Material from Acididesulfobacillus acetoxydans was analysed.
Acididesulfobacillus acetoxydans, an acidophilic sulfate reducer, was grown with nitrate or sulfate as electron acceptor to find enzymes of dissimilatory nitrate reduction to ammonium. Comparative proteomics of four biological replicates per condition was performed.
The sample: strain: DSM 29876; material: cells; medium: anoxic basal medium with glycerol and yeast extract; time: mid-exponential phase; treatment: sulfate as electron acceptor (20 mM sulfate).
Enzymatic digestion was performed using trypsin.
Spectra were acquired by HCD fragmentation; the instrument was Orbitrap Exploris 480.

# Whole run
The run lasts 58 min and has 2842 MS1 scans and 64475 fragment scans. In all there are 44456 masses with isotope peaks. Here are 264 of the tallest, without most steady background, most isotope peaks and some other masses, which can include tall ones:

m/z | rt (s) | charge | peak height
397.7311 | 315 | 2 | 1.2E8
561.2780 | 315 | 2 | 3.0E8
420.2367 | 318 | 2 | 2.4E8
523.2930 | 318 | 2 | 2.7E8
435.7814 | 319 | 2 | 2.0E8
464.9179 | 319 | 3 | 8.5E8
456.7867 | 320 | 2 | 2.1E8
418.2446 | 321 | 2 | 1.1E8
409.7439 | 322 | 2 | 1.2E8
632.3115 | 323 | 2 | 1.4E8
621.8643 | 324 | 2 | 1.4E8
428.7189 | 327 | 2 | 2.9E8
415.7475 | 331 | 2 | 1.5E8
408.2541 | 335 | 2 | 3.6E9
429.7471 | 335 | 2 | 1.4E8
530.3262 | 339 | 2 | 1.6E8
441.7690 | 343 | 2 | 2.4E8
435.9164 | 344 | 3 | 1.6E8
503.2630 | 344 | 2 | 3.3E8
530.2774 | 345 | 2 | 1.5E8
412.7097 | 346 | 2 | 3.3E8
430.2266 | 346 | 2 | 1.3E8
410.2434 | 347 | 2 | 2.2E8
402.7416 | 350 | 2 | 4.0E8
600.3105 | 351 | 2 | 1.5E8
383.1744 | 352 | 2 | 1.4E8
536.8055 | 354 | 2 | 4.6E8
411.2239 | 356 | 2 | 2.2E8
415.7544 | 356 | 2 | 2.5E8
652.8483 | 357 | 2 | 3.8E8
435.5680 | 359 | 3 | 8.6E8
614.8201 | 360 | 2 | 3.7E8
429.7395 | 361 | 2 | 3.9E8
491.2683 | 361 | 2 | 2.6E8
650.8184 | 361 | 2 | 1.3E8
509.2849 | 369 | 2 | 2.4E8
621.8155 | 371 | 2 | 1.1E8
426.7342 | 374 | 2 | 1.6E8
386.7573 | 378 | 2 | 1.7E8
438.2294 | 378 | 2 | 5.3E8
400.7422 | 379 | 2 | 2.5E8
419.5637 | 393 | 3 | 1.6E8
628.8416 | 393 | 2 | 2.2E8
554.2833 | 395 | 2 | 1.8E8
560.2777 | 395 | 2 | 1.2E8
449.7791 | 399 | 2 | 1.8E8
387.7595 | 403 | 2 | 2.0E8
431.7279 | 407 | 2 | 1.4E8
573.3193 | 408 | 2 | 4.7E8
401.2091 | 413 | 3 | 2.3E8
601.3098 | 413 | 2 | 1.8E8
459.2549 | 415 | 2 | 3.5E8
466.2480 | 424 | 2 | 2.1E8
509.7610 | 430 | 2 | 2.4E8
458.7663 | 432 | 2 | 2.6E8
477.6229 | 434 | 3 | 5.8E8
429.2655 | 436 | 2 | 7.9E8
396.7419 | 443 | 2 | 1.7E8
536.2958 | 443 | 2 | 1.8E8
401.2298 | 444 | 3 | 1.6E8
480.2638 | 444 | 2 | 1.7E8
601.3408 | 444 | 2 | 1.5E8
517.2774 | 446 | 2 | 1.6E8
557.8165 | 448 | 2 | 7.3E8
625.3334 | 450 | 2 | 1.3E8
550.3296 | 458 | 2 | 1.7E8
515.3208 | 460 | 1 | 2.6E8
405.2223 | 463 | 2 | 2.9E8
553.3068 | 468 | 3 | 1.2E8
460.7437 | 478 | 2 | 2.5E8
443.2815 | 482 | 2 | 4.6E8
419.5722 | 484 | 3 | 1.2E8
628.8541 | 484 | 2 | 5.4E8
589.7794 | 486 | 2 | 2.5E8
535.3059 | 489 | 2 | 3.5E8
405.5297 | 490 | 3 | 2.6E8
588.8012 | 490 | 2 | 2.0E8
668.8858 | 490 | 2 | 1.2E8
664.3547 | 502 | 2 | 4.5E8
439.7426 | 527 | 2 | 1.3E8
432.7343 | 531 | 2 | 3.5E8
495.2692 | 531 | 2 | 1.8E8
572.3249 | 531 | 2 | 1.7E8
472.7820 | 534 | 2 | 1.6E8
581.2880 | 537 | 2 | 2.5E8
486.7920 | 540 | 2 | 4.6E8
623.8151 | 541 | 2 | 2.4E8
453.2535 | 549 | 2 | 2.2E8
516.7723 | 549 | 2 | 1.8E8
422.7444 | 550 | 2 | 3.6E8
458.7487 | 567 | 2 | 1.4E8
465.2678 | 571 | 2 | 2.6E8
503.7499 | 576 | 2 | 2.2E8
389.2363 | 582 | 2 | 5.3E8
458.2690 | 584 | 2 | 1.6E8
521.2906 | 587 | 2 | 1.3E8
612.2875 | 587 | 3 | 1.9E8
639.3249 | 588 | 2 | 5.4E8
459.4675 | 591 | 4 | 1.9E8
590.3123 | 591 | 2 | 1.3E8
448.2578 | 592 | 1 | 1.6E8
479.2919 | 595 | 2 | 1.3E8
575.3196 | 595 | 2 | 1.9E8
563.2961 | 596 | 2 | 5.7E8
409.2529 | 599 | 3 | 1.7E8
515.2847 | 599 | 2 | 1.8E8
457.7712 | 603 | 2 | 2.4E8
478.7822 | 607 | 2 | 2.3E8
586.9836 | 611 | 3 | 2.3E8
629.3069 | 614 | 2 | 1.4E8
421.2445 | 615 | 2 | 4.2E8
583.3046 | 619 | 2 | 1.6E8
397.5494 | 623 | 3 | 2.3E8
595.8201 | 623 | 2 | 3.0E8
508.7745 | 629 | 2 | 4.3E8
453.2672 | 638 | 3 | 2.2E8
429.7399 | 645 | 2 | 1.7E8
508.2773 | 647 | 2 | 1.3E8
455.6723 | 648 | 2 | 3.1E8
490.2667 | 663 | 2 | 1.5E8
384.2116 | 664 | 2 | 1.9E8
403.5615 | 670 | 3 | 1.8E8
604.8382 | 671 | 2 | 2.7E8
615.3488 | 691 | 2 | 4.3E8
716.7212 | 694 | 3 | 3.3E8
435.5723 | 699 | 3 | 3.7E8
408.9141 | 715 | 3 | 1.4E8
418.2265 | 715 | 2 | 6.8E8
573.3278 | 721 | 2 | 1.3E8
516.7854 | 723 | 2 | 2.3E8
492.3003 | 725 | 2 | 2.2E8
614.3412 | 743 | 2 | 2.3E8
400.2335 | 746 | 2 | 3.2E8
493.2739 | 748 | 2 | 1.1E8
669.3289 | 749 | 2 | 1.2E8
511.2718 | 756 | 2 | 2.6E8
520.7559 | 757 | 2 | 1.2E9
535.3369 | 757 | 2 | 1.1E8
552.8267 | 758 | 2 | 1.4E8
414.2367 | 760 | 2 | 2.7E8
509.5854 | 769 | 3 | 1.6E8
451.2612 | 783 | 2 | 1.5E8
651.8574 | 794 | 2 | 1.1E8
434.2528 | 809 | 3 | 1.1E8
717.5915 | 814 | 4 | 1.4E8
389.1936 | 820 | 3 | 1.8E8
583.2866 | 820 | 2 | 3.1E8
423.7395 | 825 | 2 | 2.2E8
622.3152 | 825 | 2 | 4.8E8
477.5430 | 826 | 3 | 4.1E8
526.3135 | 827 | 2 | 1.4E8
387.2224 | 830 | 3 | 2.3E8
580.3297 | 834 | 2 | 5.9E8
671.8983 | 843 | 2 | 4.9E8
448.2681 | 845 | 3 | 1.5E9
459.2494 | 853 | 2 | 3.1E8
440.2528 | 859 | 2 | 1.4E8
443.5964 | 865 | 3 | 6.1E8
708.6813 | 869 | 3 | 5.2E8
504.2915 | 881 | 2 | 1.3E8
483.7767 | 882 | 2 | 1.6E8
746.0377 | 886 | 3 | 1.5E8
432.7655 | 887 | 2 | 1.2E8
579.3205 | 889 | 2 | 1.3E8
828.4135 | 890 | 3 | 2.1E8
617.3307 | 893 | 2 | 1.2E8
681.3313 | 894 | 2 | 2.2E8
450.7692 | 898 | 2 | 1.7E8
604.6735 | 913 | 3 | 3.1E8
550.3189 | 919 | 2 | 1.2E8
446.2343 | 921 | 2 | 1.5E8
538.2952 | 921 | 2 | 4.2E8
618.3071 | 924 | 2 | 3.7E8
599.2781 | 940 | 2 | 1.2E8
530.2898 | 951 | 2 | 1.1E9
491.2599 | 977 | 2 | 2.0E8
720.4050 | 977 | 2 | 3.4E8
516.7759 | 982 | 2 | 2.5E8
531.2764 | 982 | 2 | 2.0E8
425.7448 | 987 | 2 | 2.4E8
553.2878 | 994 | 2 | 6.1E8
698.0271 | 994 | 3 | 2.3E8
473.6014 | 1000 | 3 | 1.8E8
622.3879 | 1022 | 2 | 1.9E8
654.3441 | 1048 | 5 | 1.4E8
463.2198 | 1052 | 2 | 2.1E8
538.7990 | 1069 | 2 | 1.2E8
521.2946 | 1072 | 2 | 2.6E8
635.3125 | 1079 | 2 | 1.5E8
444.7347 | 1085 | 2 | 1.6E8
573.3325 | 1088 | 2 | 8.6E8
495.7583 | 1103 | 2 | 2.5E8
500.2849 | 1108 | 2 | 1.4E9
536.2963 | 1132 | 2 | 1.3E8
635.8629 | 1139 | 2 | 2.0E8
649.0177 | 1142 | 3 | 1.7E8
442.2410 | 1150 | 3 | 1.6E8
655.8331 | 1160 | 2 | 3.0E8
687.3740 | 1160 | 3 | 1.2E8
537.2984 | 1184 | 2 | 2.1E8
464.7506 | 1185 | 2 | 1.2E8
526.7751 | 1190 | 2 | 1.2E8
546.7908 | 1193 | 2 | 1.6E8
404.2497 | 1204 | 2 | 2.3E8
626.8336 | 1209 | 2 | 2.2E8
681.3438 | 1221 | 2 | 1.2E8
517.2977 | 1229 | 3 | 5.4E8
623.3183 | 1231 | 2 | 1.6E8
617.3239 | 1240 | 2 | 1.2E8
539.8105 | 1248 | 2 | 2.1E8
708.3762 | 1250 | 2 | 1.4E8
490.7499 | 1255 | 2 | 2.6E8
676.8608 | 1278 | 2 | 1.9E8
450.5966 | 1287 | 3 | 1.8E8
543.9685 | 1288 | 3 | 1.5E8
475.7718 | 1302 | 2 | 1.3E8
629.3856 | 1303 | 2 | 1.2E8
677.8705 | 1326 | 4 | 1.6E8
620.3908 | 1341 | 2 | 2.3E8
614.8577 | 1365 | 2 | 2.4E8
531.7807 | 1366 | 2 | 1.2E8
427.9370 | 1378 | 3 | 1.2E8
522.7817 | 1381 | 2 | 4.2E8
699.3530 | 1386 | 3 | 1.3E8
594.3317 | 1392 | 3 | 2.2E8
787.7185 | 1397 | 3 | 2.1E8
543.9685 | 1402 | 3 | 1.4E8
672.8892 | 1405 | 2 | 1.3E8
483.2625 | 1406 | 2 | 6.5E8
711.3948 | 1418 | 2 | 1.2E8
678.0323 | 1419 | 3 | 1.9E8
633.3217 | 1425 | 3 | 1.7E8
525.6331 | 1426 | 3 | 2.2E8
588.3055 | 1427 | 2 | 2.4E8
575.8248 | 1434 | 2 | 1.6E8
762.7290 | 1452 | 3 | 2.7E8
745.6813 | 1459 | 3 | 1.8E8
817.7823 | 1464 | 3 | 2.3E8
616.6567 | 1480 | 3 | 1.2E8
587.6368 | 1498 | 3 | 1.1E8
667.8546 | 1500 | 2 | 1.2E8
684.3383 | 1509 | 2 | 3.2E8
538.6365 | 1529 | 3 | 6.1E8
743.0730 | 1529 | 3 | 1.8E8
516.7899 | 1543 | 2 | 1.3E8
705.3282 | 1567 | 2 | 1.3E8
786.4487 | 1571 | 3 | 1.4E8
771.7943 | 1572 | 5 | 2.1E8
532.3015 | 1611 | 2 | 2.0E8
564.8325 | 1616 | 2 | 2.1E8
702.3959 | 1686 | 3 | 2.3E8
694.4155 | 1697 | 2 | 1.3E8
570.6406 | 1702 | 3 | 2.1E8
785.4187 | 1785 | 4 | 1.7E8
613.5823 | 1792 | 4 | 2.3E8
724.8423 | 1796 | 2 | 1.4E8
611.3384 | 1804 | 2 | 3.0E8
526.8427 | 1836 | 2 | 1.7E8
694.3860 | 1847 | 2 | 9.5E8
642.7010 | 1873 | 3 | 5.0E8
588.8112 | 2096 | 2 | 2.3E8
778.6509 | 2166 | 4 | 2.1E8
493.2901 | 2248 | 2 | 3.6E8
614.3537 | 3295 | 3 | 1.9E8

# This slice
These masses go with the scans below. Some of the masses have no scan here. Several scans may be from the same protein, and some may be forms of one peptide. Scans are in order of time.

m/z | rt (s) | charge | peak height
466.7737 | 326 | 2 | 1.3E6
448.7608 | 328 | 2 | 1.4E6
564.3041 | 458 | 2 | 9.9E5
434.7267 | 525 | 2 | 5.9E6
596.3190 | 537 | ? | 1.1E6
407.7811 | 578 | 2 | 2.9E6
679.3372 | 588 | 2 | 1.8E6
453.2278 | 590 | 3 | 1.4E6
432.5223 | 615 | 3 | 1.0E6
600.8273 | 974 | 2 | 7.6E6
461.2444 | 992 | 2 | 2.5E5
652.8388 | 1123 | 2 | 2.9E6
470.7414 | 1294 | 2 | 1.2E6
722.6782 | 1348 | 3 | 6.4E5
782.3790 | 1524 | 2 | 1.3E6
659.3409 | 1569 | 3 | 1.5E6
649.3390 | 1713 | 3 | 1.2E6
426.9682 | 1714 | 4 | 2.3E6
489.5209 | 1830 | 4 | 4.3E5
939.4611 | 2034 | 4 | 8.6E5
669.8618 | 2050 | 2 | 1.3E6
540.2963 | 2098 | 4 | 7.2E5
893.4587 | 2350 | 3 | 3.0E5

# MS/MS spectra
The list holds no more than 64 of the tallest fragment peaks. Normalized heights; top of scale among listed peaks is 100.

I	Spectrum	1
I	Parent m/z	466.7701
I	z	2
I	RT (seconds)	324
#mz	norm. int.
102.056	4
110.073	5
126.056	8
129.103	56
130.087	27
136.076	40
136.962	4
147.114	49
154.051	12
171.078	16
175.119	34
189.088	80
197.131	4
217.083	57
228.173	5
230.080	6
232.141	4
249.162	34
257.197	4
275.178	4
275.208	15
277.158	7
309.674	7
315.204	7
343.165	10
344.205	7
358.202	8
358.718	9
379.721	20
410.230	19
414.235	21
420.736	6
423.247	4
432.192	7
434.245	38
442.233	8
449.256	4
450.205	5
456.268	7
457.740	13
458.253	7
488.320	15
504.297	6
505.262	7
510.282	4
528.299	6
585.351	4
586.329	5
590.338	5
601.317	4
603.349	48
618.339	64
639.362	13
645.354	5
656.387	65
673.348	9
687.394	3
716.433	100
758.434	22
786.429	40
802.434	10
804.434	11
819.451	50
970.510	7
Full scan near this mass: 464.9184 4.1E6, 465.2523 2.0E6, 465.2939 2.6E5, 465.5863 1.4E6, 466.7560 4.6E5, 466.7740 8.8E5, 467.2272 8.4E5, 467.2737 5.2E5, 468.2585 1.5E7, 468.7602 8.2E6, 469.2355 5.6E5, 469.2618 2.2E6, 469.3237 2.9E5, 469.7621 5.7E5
Annotation: 129.103 = y_1-H2O+; 130.087 = y_1-NH3+; 136.076 = immonium Y; 147.114 = y_1+; 249.162 = a_2+; 277.158 = b_2+; 309.674 = b_5++; 315.204 = y_3+; 358.202 = b_6++; 410.230 = y_7++; 504.297 = b_4+; 585.351 = y_5+; 601.317 = b_5-NH3+; 618.339 = b_5+; 639.362 = y_6-NH3+; 656.387 = y_6+; 758.434 = a_7+; 786.429 = b_7+; 819.451 = y_7+
Rank 1: LYARNPAK
Posterior probability: 0.99
Other contenders: none found

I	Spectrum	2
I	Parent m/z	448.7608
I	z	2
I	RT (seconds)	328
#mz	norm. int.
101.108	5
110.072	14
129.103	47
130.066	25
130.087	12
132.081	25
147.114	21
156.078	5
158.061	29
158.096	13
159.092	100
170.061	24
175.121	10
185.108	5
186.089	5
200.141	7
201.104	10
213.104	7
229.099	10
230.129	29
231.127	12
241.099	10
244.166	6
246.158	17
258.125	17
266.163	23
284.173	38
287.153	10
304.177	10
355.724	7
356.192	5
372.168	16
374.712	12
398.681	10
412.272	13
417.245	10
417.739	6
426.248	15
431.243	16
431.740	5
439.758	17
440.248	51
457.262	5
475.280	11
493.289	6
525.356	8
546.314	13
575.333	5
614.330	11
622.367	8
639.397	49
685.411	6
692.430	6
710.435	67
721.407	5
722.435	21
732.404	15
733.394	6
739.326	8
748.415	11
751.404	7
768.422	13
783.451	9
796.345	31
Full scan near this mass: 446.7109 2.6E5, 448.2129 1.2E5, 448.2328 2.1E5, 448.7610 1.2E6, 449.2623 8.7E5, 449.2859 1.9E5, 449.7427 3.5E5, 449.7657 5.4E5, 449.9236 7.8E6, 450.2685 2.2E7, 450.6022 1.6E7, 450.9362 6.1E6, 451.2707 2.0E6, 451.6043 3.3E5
Annotation: 101.108 = immonium K; 110.072 = immonium H; 129.103 = y_1-H2O+; 130.087 = y_1-NH3+; 147.114 = y_1+; 159.092 = immonium W; 186.089 = int(AN); 230.129 = a_2+; 258.125 = b_2+; 266.163 = y_2-H2O+; 284.173 = y_2+; 355.724 = y_6++; 372.168 = b_3+; 412.272 = y_3+; 439.758 = precursor-H2O++; 440.248 = precursor-NH3++; 493.289 = int(NIKH); 525.356 = y_4+; 622.367 = y_5-NH3+; 639.397 = y_5+; 710.435 = y_6+; 732.404 = b_6-H2O+
Rank 1: WANIKHK
Posterior probability: 0.99
Other contenders: none found

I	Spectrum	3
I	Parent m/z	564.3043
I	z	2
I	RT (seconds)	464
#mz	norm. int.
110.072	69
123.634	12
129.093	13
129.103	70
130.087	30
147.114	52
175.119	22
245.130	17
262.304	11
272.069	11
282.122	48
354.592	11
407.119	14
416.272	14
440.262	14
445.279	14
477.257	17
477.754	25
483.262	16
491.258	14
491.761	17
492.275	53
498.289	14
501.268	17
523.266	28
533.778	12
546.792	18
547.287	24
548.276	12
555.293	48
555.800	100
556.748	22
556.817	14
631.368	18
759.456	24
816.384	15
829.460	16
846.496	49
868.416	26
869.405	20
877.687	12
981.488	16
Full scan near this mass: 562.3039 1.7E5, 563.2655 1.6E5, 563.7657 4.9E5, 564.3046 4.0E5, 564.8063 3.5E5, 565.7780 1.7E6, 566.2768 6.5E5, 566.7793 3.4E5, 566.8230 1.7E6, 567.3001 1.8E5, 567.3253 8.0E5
Annotation: 110.072 = immonium H; 129.103 = y_1-H2O+; 130.087 = y_1-NH3+; 147.114 = y_1+; 282.122 = b_3+; 445.279 = y_4+; 483.262 = y_8-H2O++; 491.258 = b_9++; 491.761 = b_9++ 13C; 492.275 = y_8++; 555.293 = precursor-H2O++; 555.800 = precursor-NH3++; 631.368 = y_5+; 759.456 = y_6+; 829.460 = y_7-NH3+; 846.496 = y_7+; 868.416 = b_8+; 981.488 = b_9+
Rank 1: SGHSKWANIK
Posterior probability: 0.99
Other contenders: none found

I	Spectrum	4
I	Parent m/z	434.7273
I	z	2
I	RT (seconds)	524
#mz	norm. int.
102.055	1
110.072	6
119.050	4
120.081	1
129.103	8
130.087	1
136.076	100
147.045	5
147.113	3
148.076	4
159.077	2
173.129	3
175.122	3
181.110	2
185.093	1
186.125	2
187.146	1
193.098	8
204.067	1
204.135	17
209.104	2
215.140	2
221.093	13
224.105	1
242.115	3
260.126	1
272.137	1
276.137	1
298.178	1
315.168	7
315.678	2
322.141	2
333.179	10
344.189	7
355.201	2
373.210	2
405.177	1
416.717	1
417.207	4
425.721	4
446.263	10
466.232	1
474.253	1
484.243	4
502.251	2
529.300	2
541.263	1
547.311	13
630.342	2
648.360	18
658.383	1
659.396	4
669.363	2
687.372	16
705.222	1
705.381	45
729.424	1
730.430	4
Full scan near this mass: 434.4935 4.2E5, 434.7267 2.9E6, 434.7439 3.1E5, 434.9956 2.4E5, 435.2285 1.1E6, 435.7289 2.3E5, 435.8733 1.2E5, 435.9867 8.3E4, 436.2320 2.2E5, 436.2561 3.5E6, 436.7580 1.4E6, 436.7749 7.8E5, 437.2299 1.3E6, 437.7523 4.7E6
Annotation: 102.055 = immonium E; 129.103 = y_1-H2O+; 130.087 = y_1-NH3+; 136.076 = immonium Y; 147.113 = y_1+; 159.077 = int(GT); 186.125 = y_2-H2O+; 187.146 = int(TL-CO); 193.098 = a_2+; 204.135 = y_2+; 215.140 = int(TL); 221.093 = b_2+; 242.115 = int(GTT-H2O); 260.126 = int(GTT); 315.168 = y_3-H2O+; 315.678 = y_6-H2O++; 322.141 = b_3+; 333.179 = y_3+; 344.189 = y_7-H2O++; 373.210 = int(GTTL); 405.177 = b_4-H2O+; 425.721 = precursor-H2O++; 446.263 = y_4+; 529.300 = y_5-H2O+; 547.311 = y_5+; 630.342 = y_6-H2O+; 648.360 = y_6+; 687.372 = y_7-H2O+; 705.381 = y_7+
Rank 1: YGTTLEGK
Posterior probability: 0.99
Other contenders: none found

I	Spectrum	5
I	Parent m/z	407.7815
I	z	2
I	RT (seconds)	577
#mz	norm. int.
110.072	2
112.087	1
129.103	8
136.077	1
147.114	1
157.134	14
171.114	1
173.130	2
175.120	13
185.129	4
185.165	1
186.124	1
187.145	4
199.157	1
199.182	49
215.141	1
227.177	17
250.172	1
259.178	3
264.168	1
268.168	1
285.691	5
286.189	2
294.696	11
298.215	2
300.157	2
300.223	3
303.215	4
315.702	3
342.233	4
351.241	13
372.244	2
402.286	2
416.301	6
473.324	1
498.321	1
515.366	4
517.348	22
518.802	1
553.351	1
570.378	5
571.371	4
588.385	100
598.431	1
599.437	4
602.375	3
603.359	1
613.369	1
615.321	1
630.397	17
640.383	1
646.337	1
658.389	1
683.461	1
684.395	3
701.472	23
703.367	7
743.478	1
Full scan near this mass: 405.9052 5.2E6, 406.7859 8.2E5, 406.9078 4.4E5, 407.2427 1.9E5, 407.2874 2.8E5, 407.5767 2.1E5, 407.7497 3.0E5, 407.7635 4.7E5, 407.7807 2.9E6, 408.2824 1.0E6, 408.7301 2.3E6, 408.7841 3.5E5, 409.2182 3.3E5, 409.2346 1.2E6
Annotation: 112.087 = immonium R-NH3; 157.134 = int(LA-CO); 175.120 = y_1+; 185.129 = int(LA); 187.145 = int(TL-CO); 199.182 = a_2+; 215.141 = int(TL); 227.177 = b_2+; 250.172 = y_4-H2O++; 259.178 = y_4++; 285.691 = y_5-H2O++; 286.189 = y_2-NH3+; 294.696 = y_5++; 298.215 = b_3+; 303.215 = y_2+; 342.233 = y_6-H2O++; 351.241 = y_6++; 416.301 = y_3+; 517.348 = y_4+; 570.378 = y_5-H2O+; 588.385 = y_5+; 683.461 = y_6-H2O+; 701.472 = y_6+
Rank 1: LLATLKR
Posterior probability: 0.99
Other contenders: none found

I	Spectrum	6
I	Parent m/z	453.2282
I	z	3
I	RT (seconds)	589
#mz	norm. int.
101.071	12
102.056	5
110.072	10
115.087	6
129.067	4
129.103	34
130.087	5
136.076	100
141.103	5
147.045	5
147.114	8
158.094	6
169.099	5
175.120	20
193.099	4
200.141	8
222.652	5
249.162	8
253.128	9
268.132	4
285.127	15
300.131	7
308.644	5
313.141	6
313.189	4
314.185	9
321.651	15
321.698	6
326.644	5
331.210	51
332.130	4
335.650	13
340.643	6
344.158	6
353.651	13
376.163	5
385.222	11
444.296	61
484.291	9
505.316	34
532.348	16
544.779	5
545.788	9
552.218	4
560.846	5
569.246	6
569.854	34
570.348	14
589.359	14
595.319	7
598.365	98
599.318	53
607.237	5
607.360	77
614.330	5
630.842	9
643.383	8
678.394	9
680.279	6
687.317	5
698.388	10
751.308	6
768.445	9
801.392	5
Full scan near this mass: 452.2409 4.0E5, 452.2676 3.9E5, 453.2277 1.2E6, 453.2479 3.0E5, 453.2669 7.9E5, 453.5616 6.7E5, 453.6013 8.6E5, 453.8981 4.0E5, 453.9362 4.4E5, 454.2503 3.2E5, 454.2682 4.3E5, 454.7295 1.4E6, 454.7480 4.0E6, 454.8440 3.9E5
Annotation: 101.071 = immonium Q; 102.056 = immonium E; 136.076 = immonium Y; 158.094 = y_1-NH3+; 175.120 = y_1+; 222.652 = y_4++; 314.185 = y_3-NH3+; 331.210 = y_3+; 332.130 = b_5-NH3++; 340.643 = b_5++; 376.163 = b_6++; 444.296 = y_4+; 552.218 = b_4+; 607.360 = y_5+; 678.394 = y_6+; 680.279 = b_5+; 687.317 = b_6-CH4SO+; 751.308 = b_6+
Rank 1: M(+15.99)KEM(+15.99)QAYIGVR
Posterior probability: 0.99
Other contenders: none found
Probable second peptide in the scan: RIDVDVQTGKVK/3 at m/z 453.27, with 147.114 = y_1+; 385.222 = b_3+; 484.291 = b_4+; 532.348 = y_5+; 599.318 = b_5+; 698.388 = b_6+

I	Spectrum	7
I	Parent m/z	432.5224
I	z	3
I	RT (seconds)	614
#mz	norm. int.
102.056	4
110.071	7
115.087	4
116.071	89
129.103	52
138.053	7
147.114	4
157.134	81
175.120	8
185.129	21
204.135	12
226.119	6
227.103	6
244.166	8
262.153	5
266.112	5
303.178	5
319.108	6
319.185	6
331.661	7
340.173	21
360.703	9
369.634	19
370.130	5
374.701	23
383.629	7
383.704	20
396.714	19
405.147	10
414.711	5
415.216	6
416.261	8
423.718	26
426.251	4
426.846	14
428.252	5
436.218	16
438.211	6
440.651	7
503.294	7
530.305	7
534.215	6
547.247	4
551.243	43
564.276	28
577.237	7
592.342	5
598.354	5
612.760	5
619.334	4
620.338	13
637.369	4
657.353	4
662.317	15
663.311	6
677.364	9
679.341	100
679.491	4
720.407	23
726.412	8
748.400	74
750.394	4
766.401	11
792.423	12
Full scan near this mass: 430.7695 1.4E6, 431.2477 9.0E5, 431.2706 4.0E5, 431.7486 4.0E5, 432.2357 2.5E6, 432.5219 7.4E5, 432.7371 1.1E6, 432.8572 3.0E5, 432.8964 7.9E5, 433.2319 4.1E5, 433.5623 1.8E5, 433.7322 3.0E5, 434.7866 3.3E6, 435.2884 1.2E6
Annotation: 115.087 = a_2+; 175.120 = y_1+; 303.178 = y_2+; 416.261 = y_3+; 426.846 = precursor-NH3+++; 530.305 = y_4+; 577.237 = y_9++; 612.760 = y_10++
Rank 1: AANMPNENIQR plus a calcium ion in place of two protons (+37.947 Da), site not determined
Posterior probability: 0.40
Other contenders: none found

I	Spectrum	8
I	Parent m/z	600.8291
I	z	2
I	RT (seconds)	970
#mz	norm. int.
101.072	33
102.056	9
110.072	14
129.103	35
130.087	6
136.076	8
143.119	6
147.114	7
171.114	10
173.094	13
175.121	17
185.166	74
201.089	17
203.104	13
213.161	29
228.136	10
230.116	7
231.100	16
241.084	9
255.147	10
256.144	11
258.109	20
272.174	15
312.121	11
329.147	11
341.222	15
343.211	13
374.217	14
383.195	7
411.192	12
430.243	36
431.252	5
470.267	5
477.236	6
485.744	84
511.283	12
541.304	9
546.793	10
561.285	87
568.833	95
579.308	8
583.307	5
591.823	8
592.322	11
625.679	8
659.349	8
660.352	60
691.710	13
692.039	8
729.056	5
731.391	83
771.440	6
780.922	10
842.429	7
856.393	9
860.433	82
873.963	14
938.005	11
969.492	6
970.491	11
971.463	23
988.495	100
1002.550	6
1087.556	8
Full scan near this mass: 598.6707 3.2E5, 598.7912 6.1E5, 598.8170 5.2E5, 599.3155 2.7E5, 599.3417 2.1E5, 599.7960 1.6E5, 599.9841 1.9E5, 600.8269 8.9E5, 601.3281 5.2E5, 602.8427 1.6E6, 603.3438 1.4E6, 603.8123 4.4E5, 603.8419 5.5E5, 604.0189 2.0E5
Annotation: 101.072 = immonium Q; 102.056 = immonium E; 143.119 = int(AV-CO); 171.114 = int(AV); 173.094 = int(EA-CO); 175.121 = y_1+; 185.166 = a_2+; 201.089 = int(EA); 213.161 = b_2+; 228.136 = int(VQ); 230.116 = int(QE-CO); 255.147 = y_2-NH3+; 258.109 = int(QE); 272.174 = y_2+; 329.147 = int(QEA); 341.222 = b_3+; 343.211 = y_3+; 430.243 = y_4+; 470.267 = b_4+; 485.744 = y_9-H2O++; 541.304 = b_5+; 561.285 = y_5+; 591.823 = precursor-H2O++; 592.322 = precursor-NH3++; 660.352 = y_6+; 731.391 = y_7+; 842.429 = y_8-H2O+; 860.433 = y_8+; 970.491 = y_9-H2O+; 971.463 = y_9-NH3+; 988.495 = y_9+; 1087.556 = y_10+
Rank 1: LVQEAVMSAPR
Posterior probability: 0.99
Other contenders: none found

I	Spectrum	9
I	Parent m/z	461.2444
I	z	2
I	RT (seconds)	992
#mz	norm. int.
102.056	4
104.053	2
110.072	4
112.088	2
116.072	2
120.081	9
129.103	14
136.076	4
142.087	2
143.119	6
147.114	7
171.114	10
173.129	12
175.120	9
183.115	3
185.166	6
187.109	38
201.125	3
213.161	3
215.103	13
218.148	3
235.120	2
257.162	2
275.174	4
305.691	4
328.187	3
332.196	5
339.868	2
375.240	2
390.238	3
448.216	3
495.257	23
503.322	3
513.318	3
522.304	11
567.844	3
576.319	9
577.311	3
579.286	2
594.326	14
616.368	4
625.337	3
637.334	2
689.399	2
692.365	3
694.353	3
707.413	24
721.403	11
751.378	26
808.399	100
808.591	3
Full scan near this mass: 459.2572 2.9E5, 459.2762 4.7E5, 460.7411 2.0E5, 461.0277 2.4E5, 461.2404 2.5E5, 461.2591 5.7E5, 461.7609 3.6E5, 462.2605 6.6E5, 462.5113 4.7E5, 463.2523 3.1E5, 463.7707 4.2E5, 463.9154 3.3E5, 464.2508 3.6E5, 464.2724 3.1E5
Annotation: 112.088 = immonium R-NH3; 120.081 = immonium F; 143.119 = a_2+; 171.114 = b_2+; 173.129 = int(TV-CO); 175.120 = y_1+; 183.115 = int(TV-H2O); 201.125 = int(TV); 257.162 = y_2-NH3+; 375.240 = y_3+; 522.304 = y_4+; 637.334 = y_5+; 694.353 = y_6+; 751.378 = y_7+; 808.399 = y_8+
Rank 1: IGGGDFTVR
Posterior probability: 0.99
Other contenders: none found
Probable second peptide in the scan: DVLVYGGAK/2 at m/z 461.26, with 147.114 = y_1+; 215.103 = b_2+; 275.174 = y_3+; 328.187 = b_3+; 332.196 = y_4+; 495.257 = y_5+; 594.326 = y_6+; 707.413 = y_7+

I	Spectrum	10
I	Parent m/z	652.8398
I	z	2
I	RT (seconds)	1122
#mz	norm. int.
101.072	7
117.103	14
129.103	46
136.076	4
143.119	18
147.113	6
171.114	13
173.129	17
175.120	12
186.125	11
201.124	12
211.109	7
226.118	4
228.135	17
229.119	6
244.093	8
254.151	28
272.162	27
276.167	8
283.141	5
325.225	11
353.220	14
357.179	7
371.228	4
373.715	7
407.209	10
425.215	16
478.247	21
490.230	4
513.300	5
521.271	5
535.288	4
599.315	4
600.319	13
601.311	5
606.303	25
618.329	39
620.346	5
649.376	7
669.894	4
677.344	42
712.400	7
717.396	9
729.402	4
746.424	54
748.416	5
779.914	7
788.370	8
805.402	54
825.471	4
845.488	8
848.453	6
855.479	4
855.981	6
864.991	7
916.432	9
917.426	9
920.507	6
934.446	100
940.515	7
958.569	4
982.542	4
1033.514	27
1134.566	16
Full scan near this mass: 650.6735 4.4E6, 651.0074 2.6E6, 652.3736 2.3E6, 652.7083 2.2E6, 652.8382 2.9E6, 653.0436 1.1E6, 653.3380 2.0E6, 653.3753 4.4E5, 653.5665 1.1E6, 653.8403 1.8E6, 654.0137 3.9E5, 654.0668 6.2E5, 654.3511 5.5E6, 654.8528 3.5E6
Annotation: 101.072 = immonium Q; 143.119 = a_2+; 171.114 = b_2+; 173.129 = int(TV-CO); 175.120 = y_1+; 201.124 = int(TV); 211.109 = int(VE-H2O); 229.119 = int(VE); 254.151 = b_3-H2O+; 272.162 = b_3+; 276.167 = y_2+; 353.220 = b_4-H2O+; 357.179 = int(VEQ); 371.228 = b_4+; 407.209 = y_3+; 478.247 = y_4+; 606.303 = y_5+; 677.344 = y_6+; 788.370 = y_7-NH3+; 805.402 = y_7+; 916.432 = y_8-H2O+; 917.426 = y_8-NH3+; 934.446 = y_8+; 1033.514 = y_9+; 1134.566 = y_10+
Rank 1: GLTVEQAQAMTR
Posterior probability: 0.99
Other contenders: none found
Probable second peptide in the scan: KVQQDIIDGKIVPPYNK/3 at m/z 652.37, with 147.113 = y_1+; 521.271 = y_4+; 599.315 = b_5+; 618.329 = y_5+; 712.400 = b_6+; 717.396 = y_6+; 940.515 = b_8+

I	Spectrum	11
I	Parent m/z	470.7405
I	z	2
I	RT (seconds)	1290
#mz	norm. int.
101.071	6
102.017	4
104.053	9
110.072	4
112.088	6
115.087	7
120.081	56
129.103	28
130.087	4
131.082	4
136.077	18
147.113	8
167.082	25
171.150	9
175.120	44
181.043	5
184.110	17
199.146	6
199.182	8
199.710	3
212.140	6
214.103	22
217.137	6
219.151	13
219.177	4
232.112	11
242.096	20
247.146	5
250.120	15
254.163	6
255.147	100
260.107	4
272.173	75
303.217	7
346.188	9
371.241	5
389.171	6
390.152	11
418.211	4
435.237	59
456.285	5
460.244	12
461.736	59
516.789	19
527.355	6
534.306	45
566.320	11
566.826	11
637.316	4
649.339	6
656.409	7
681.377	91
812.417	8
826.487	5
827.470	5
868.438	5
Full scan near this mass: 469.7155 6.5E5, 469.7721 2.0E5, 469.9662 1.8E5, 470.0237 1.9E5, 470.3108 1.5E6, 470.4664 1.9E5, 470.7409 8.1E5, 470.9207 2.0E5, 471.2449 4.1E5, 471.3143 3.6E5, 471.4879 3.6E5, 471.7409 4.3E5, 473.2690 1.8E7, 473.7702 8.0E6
Annotation: 101.071 = a_1+; 104.053 = immonium M; 112.088 = immonium R-NH3; 120.081 = immonium F; 136.077 = immonium Y; 175.120 = y_1+; 219.151 = int(FV-CO); 232.112 = a_2+; 242.096 = b_2-H2O+; 247.146 = int(FV); 254.163 = y_2-H2O+; 255.147 = y_2-NH3+; 260.107 = b_2+; 272.173 = y_2+; 390.152 = b_3-NH3+; 418.211 = y_3-NH3+; 435.237 = y_3+; 461.736 = precursor-H2O++; 534.306 = y_4+; 681.377 = y_5+; 812.417 = y_6+
Rank 1: QMFVYPR
Posterior probability: 0.99
Other contenders: none found

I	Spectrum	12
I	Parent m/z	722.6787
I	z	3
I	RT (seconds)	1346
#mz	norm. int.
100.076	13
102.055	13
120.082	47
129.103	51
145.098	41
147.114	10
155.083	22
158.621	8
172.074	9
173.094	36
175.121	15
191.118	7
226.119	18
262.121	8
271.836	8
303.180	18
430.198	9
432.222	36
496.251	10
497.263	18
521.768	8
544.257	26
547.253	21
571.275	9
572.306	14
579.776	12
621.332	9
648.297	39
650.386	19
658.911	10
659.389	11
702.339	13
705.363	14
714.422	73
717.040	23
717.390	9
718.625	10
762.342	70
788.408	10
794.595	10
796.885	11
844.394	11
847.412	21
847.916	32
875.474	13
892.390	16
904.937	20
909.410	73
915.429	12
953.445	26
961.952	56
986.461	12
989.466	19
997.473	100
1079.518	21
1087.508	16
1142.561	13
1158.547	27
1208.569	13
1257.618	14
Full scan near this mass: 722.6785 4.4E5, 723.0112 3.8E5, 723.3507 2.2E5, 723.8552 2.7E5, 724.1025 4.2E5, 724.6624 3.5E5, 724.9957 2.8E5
Annotation: 102.055 = immonium E; 120.082 = immonium F; 145.098 = a_2+; 155.083 = b_2-H2O+; 173.094 = b_2+; 175.121 = y_1+; 226.119 = b_3-H2O+; 262.121 = int(FN); 303.180 = y_3+; 430.198 = b_8++; 432.222 = y_4+; 544.257 = b_10++; 547.253 = y_5+; 579.776 = b_11++; 648.297 = y_6+; 762.342 = y_7+; 796.885 = y_14++; 847.412 = y_15++; 847.916 = y_15++ 13C; 892.390 = y_8-NH3+; 904.937 = y_16++; 909.410 = y_8+; 953.445 = y_17-NH3++; 961.952 = y_17++; 997.473 = y_18++; 1079.518 = y_10+; 1087.508 = b_10+; 1158.547 = b_11+; 1208.569 = y_11+; 1257.618 = b_12+
Rank 1: ATANDTERVEAVFNTDEGAR
Posterior probability: 0.99
Other contenders: none found

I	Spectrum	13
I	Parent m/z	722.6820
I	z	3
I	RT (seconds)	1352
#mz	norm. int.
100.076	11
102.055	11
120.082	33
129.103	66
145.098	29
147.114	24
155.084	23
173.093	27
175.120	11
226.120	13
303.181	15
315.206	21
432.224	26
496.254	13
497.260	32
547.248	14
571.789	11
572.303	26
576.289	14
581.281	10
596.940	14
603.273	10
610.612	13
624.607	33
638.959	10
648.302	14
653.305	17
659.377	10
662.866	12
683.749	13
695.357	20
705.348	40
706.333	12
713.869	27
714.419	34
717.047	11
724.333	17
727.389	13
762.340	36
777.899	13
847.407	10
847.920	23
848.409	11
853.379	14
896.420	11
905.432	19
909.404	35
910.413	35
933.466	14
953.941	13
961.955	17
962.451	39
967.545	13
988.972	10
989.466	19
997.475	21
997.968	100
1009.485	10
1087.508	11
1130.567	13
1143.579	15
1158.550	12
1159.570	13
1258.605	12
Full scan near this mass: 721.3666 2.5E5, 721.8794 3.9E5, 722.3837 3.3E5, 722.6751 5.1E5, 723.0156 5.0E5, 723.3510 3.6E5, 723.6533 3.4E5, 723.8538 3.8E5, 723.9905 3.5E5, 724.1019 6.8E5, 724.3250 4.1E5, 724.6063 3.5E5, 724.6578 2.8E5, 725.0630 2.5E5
Same precursor as scan 12 and at about the same time. The peaks in common include scan 12's y_4+, y_5+, y_6+, y_7+, y_8+, y_15++, y_17++ and y_18++.
Annotation: 102.055 = immonium E; 120.082 = immonium F; 145.098 = a_2+; 155.084 = b_2-H2O+; 173.093 = b_2+; 175.120 = y_1+; 226.120 = b_3-H2O+; 303.181 = y_3+; 432.224 = y_4+; 547.248 = y_5+; 648.302 = y_6+; 762.340 = y_7+; 847.407 = y_15++; 896.420 = y_16-NH3++; 909.404 = y_8+; 910.413 = y_8+ 13C; 961.955 = y_17++; 988.972 = y_18-NH3++; 989.466 = y_18-NH3++ 13C; 997.475 = y_18++; 1087.508 = b_10+; 1158.550 = b_11+
Rank 1: ATANDTERVEAVFNTDEGAR
Posterior probability: 0.99
Other contenders: none found

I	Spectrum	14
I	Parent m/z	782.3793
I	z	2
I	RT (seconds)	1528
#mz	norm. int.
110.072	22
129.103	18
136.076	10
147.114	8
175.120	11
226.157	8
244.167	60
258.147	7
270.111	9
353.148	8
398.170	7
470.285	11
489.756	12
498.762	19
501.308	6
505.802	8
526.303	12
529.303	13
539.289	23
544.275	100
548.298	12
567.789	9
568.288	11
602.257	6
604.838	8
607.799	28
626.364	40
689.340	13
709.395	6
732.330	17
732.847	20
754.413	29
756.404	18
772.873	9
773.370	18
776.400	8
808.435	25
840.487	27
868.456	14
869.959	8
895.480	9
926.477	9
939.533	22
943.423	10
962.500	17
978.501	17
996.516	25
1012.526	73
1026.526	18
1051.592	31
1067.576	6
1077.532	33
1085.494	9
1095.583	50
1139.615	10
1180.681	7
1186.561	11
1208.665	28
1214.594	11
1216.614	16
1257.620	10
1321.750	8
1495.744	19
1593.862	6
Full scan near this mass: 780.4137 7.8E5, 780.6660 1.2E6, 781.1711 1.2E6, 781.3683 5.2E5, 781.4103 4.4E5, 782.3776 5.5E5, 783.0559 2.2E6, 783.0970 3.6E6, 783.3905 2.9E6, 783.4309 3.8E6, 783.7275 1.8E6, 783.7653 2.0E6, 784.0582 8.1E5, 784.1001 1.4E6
Annotation: 110.072 = immonium H; 136.076 = immonium Y; 175.120 = y_1+; 602.257 = b_5+; 607.799 = y_10++; 689.340 = y_11++; 732.847 = y_12++; 773.370 = precursor-H2O++; 776.400 = y_6+; 962.500 = y_8+; 1077.532 = y_9+; 1214.594 = y_10+
Rank 1: VSYHDSVEEMLVR
Posterior probability: 0.99
Other contenders: none found
Probable second peptide in the scan: RVEIQPGDTVIISANPIPGNEK/3 at m/z 783.10, with 147.114 = y_1+; 544.275 = y_5+; 626.364 = b_5+; 754.413 = y_7+; 868.456 = y_8+; 996.516 = b_9+; 1026.526 = y_10+; 1095.583 = b_10+; 1139.615 = y_11+; 1208.665 = b_11+; 1321.750 = b_12+; 1593.862 = b_15+

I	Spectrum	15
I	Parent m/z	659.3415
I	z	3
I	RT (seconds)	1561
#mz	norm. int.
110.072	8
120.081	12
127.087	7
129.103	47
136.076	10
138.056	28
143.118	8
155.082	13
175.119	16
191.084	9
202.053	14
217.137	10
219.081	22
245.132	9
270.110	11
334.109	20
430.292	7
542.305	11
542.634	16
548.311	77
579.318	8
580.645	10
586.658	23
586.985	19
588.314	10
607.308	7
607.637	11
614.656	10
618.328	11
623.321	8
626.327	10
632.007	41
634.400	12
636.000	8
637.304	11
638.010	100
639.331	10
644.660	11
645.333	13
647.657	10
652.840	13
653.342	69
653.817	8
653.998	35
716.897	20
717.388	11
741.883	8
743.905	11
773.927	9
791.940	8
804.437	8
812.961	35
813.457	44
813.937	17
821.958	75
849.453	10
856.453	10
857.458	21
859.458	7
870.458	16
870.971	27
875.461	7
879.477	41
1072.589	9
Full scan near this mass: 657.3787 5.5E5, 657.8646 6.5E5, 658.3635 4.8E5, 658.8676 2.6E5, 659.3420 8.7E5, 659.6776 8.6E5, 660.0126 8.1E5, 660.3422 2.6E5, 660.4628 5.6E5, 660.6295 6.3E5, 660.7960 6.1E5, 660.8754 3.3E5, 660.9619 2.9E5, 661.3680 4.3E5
Annotation: 155.082 = b_2-CH4SO+; 175.119 = y_1+; 191.084 = a_2+; 219.081 = b_2+; 270.110 = b_3-CH4SO+; 334.109 = b_3+; 430.292 = y_3+; 548.311 = y_13+++; 579.318 = y_9-H2O++; 588.314 = y_9++; 638.010 = precursor-CH4SO+++; 652.840 = y_10++; 653.342 = precursor-H2O+++; 716.897 = y_11++; 812.961 = y_13-H2O++; 813.457 = y_13-NH3++; 821.958 = y_13++; 870.458 = y_14-H2O++; 870.971 = y_14-NH3++; 879.477 = y_14++
Rank 1: AM(+15.99)DPLKELMERTDRVR
Posterior probability: 0.90
Other contenders: none found

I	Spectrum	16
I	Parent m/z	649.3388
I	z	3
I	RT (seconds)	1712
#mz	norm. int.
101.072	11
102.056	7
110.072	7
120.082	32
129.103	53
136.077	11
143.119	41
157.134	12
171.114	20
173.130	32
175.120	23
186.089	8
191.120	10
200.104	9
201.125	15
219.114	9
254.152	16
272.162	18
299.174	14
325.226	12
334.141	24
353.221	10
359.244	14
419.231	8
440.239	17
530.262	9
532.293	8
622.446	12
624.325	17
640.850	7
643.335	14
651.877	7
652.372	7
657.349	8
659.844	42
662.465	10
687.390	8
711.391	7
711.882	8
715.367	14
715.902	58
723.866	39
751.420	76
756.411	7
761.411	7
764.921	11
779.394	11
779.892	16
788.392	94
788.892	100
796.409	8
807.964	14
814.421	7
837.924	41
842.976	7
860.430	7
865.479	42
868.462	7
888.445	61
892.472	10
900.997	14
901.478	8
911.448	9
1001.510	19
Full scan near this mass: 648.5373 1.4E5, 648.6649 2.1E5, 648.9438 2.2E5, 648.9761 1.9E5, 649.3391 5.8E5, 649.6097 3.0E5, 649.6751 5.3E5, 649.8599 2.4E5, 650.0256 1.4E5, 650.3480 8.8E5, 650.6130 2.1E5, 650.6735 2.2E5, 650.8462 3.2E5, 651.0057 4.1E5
Relative to scan 10, this peptide measures about 641.33 Da heavier. Recurring here: scan 10's b_2+, b_3+ and y_1+.
Annotation: 101.072 = immonium Q; 102.056 = immonium E; 143.119 = a_2+; 171.114 = b_2+; 175.120 = y_1+; 254.152 = b_3-H2O+; 272.162 = b_3+; 353.221 = b_4-H2O+; 359.244 = y_3+; 624.325 = y_10++; 643.335 = precursor-H2O+++; 659.844 = y_11++; 715.367 = y_12-NH3++; 723.866 = y_12++; 779.394 = y_13-H2O++; 779.892 = y_13-NH3++; 788.392 = y_13++; 788.892 = y_13++ 13C; 837.924 = y_14++; 888.445 = y_15++
Rank 1: GLTVEQAQAMTRWDLAR
Posterior probability: 0.99
Other contenders: none found

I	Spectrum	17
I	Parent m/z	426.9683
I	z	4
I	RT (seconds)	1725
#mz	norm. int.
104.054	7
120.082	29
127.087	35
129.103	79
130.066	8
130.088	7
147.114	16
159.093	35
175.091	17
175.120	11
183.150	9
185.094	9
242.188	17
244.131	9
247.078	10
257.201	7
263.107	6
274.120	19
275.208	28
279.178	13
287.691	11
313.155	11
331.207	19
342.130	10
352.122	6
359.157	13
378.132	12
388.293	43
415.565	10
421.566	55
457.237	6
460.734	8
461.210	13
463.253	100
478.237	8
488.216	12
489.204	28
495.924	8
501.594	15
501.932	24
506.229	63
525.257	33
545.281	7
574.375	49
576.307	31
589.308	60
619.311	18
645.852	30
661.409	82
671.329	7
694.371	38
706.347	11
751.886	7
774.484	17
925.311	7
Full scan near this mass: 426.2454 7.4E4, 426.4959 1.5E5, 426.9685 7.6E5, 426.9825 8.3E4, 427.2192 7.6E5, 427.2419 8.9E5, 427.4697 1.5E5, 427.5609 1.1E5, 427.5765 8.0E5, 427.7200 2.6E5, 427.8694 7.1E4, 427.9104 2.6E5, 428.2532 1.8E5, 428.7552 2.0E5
Annotation: 104.054 = immonium M; 175.091 = a_2+; 175.120 = y_1+; 460.734 = y_7++; 463.253 = y_11+++; 501.594 = y_12+++; 501.932 = y_12+++ 13C; 525.257 = y_8++; 545.281 = y_13+++; 589.308 = y_9++; 645.852 = y_10++; 694.371 = y_11++; 751.886 = y_12++
Rank 1: AMDPLKELMERTDR
Posterior probability: 0.99
Other contenders: none found
Probable second peptide in the scan: KDDFLSWLKK/3 at m/z 427.24, with 147.114 = y_1+; 244.131 = b_2+; 275.208 = y_2+; 359.157 = b_3+; 388.293 = y_3+; 506.229 = b_4+; 574.375 = y_4+; 619.311 = b_5+; 661.409 = y_5+; 706.347 = b_6+; 774.484 = y_6+

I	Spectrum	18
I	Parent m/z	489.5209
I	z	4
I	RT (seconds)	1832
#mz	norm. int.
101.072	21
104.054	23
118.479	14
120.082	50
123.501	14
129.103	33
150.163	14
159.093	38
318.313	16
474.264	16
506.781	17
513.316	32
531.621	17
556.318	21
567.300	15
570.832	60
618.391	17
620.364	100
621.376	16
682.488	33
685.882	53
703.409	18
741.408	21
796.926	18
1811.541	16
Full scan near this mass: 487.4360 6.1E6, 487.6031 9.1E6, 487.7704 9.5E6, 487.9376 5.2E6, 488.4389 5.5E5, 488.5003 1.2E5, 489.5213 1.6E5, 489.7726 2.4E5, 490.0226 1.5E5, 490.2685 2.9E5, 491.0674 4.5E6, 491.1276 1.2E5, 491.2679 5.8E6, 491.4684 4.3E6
Annotation: 101.072 = a_1+; 104.054 = immonium M; 129.103 = y_1-H2O+; 513.316 = y_8++; 567.300 = b_5-H2O+; 570.832 = y_9++; 620.364 = y_10++; 685.882 = y_11++; 741.408 = y_12-NH3++
Rank 1: QTVQQMVDQVLRRPEK
Posterior probability: 0.90
Other contenders: none found

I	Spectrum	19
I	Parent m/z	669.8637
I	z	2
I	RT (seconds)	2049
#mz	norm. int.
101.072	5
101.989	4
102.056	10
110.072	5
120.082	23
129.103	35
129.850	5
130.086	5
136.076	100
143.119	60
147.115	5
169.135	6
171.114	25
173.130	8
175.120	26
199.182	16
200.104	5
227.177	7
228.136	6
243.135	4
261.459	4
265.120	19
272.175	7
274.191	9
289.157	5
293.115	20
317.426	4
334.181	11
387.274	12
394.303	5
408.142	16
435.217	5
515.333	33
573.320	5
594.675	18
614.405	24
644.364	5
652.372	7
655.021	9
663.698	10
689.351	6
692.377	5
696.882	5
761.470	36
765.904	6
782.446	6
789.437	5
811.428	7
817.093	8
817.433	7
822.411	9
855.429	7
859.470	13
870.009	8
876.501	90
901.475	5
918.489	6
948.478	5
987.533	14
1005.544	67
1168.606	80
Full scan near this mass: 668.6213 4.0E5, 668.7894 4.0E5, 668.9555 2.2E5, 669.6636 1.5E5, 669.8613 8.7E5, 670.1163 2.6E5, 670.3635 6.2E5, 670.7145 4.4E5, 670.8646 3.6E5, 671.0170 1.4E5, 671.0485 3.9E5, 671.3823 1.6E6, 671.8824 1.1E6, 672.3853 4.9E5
Annotation: 101.072 = immonium Q; 102.056 = immonium E; 120.082 = immonium F; 136.076 = immonium Y; 143.119 = a_2+; 171.114 = b_2+; 175.120 = y_1+; 228.136 = int(VQ); 265.120 = int(YE-CO); 274.191 = y_2+; 293.115 = int(YE); 334.181 = b_3+; 387.274 = y_3+; 408.142 = int(YED); 515.333 = y_4+; 614.405 = y_5+; 761.470 = y_6+; 859.470 = y_7-NH3+; 876.501 = y_7+; 987.533 = y_8-H2O+; 1005.544 = y_8+; 1168.606 = y_9+
Rank 1: AVYEDFVQLVR
Posterior probability: 0.99
Other contenders: none found

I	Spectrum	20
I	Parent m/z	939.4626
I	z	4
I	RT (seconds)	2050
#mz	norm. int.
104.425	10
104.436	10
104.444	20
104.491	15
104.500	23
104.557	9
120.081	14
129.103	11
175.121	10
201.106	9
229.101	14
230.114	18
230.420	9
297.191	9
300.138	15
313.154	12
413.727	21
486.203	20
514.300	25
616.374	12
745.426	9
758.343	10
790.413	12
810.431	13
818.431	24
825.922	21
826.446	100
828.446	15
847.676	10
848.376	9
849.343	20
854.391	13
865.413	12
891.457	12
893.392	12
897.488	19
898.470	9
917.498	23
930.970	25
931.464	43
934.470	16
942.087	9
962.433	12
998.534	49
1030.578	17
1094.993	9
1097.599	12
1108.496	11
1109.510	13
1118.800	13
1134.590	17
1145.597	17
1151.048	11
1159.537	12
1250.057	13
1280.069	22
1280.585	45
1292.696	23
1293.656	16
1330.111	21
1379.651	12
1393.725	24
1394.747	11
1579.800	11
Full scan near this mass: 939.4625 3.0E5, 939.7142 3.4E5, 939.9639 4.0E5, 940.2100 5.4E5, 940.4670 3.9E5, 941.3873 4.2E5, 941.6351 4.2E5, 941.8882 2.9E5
Annotation: 129.103 = y_1-H2O+; 230.114 = b_3+; 313.154 = int(PSQ); 413.727 = y_8++; 514.300 = y_5+; 826.446 = y_8+; 897.488 = y_9+; 934.470 = y_18-H2O++; 998.534 = y_10+; 1097.599 = y_11+; 1280.069 = b_24++; 1292.696 = y_13-H2O+
Rank 1: AGTLTQTLMGEAEHSADRLSMDENVVTAPSQPQAAK
Posterior probability: 0.60
Other contenders: none found

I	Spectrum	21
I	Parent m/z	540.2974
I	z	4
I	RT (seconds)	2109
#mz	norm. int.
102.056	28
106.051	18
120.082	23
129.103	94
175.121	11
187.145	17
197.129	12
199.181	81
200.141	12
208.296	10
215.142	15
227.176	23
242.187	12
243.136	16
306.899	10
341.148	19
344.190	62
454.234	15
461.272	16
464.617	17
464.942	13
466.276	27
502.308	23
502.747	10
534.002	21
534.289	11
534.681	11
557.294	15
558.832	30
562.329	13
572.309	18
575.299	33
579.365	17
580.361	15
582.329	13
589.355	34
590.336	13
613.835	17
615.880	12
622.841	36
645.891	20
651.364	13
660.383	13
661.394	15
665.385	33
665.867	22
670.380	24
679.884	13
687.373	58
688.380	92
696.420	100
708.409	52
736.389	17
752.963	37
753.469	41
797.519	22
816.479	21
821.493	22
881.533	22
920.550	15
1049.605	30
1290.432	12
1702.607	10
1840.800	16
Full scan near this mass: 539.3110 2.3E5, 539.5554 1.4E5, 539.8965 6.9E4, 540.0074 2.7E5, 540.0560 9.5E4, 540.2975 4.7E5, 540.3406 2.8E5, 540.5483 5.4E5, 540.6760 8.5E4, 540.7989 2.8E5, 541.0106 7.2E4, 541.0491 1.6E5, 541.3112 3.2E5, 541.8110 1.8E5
Annotation: 102.056 = immonium E; 106.051 = y_1+; 120.082 = immonium F; 341.148 = int(NPE); 344.190 = y_6++; 454.234 = int(LNPE); 461.272 = y_4+; 557.294 = b_5-H2O+; 572.309 = y_5-H2O+; 575.299 = b_5+; 582.329 = int(PENLK); 613.835 = b_11-H2O++; 622.841 = b_11++; 687.373 = y_6+; 688.380 = b_6+; 816.479 = b_7+
Rank 1: DGRFVLKELEGLNPENLKS
Posterior probability: 0.90
Other contenders: none found
Probable second peptide in the scan: ILTLKEVIELYKR/3 at m/z 540.01, with 175.121 = y_1+; 227.176 = b_2+; 579.365 = y_4+; 708.409 = y_5+; 797.519 = b_7+; 821.493 = y_6+; 1049.605 = y_8+

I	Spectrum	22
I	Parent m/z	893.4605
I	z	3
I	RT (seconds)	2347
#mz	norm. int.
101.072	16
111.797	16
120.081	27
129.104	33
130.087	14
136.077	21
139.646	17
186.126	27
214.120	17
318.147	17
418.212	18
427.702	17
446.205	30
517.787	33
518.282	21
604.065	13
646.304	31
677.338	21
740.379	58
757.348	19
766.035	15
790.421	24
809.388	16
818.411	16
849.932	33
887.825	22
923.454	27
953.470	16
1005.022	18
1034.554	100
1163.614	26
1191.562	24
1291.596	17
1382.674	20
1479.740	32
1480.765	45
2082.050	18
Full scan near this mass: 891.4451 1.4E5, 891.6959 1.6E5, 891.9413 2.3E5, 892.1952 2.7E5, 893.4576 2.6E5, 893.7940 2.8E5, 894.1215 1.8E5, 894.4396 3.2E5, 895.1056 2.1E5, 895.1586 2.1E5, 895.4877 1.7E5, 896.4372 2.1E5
Annotation: 120.081 = immonium F; 129.104 = y_1-H2O+; 130.087 = y_1-NH3+; 136.077 = immonium Y; 186.126 = a_2+; 214.120 = b_2+; 318.147 = int(PGY); 446.205 = int(PGYGA); 517.787 = y_10++; 677.338 = y_7+; 740.379 = y_15++; 757.348 = b_8+; 790.421 = y_8+; 953.470 = b_10+; 1034.554 = y_10+; 1382.674 = y_14+; 1479.740 = y_15+
Rank 1: NVSIGDGNPVFVPGYGAPFITSVDGAK
Posterior probability: 0.90
Other contenders: none found

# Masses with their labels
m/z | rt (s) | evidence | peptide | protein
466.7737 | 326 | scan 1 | LYARNPAK | Methyltransferase (A0A8S0Y2C6)
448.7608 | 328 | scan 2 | WANIKHK | Probable transcriptional regulatory protein DEACI_2344 (A0A8S0XXE8)
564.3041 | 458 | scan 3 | SGHSKWANIK | Probable transcriptional regulatory protein DEACI_2344 (A0A8S0XXE8)
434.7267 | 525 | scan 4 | YGTTLEGK | RNA polymerase sigma factor 54 interaction domain protein (A0A8S0W7U7)
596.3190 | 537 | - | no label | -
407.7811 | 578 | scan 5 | LLATLKR | uvrA
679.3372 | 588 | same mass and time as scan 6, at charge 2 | M(+15.99)KEM(+15.99)QAYIGVR | Peptidase M29 aminopeptidase II (A0A8S0W925)
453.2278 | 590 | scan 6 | M(+15.99)KEM(+15.99)QAYIGVR | Peptidase M29 aminopeptidase II (A0A8S0W925)
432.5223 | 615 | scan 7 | AANMPNENIQR with a calcium ion in place of two protons (+37.947 Da) (unlocalised) (only a guess) | Probable transcriptional regulatory protein DEACI_2344 (A0A8S0XXE8), if the peptide is right
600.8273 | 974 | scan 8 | LVQEAVMSAPR | Methyltransferase (A0A8S0Y2C6)
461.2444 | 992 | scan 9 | IGGGDFTVR | Methyl-accepting chemotaxis protein (MCP) signalling domain (A0A8S0WM98)
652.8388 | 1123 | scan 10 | GLTVEQAQAMTR | Peptidase M29 aminopeptidase II (A0A8S0W925)
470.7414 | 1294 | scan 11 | QMFVYPR | Methyl-accepting chemotaxis protein (MCP) signalling domain (A0A8S0WM98)
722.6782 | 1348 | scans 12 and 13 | ATANDTERVEAVFNTDEGAR | Peptidase M29 aminopeptidase II (A0A8S0W925)
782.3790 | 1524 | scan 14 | VSYHDSVEEMLVR | Carbon monoxide dehydrogenase (A0A8S0WVD8)
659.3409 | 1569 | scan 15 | AM(+15.99)DPLKELMERTDRVR | Peptidase M29 aminopeptidase II (A0A8S0W925)
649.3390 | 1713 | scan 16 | GLTVEQAQAMTRWDLAR | Peptidase M29 aminopeptidase II (A0A8S0W925)
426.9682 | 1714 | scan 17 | AMDPLKELMERTDR | Peptidase M29 aminopeptidase II (A0A8S0W925)
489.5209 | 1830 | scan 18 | QTVQQMVDQVLRRPEK | uvrA
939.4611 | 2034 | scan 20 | AGTLTQTLMGEAEHSADRLSMDENVVTAPSQPQAAK (uncertain) | Methyl-accepting chemotaxis protein (MCP) signalling domain (A0A8S0WM98), if the peptide is right
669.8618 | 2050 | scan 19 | AVYEDFVQLVR | Methyltransferase (A0A8S0Y2C6)
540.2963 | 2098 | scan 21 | DGRFVLKELEGLNPENLKS | Peptidase M29 aminopeptidase II (A0A8S0W925)
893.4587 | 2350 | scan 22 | NVSIGDGNPVFVPGYGAPFITSVDGAK | Methyltransferase (A0A8S0Y2C6)

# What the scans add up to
- Scans 1, 8, 19 and 22: 4 peptides of Methyltransferase (DEACI_1278, A0A8S0Y2C6). These scans cover residues 61-71, 75-109 and 112-122 of its 472 residues.
- Scans 2 and 3: 2 peptides of Probable transcriptional regulatory protein DEACI_2344 (DEACI_2344, A0A8S0XXE8). These scans cover residues 2-13 of its 250 residues. Scan 7 may belong here too.
- Scans 5 and 18: 2 peptides of UvrABC system protein A (uvrA, A0A8S0Y1N1). These scans cover residues 132-147 and 526-532 of its 941 residues.
- Scans 6, 10, 12, 13, 15, 16, 17 and 21: 7 peptides of Peptidase M29 aminopeptidase II (DEACI_1959, A0A8S0W925). These scans cover residues 68-95, 172-187, 259-278 and 354-372 of its 372 residues.
- Scans 9 and 11: 2 peptides of Methyl-accepting chemotaxis protein (MCP) signalling domain (DEACI_1067, A0A8S0WM98). These scans cover residues 113-119 and 319-327 of its 660 residues. Scan 20 may belong here too.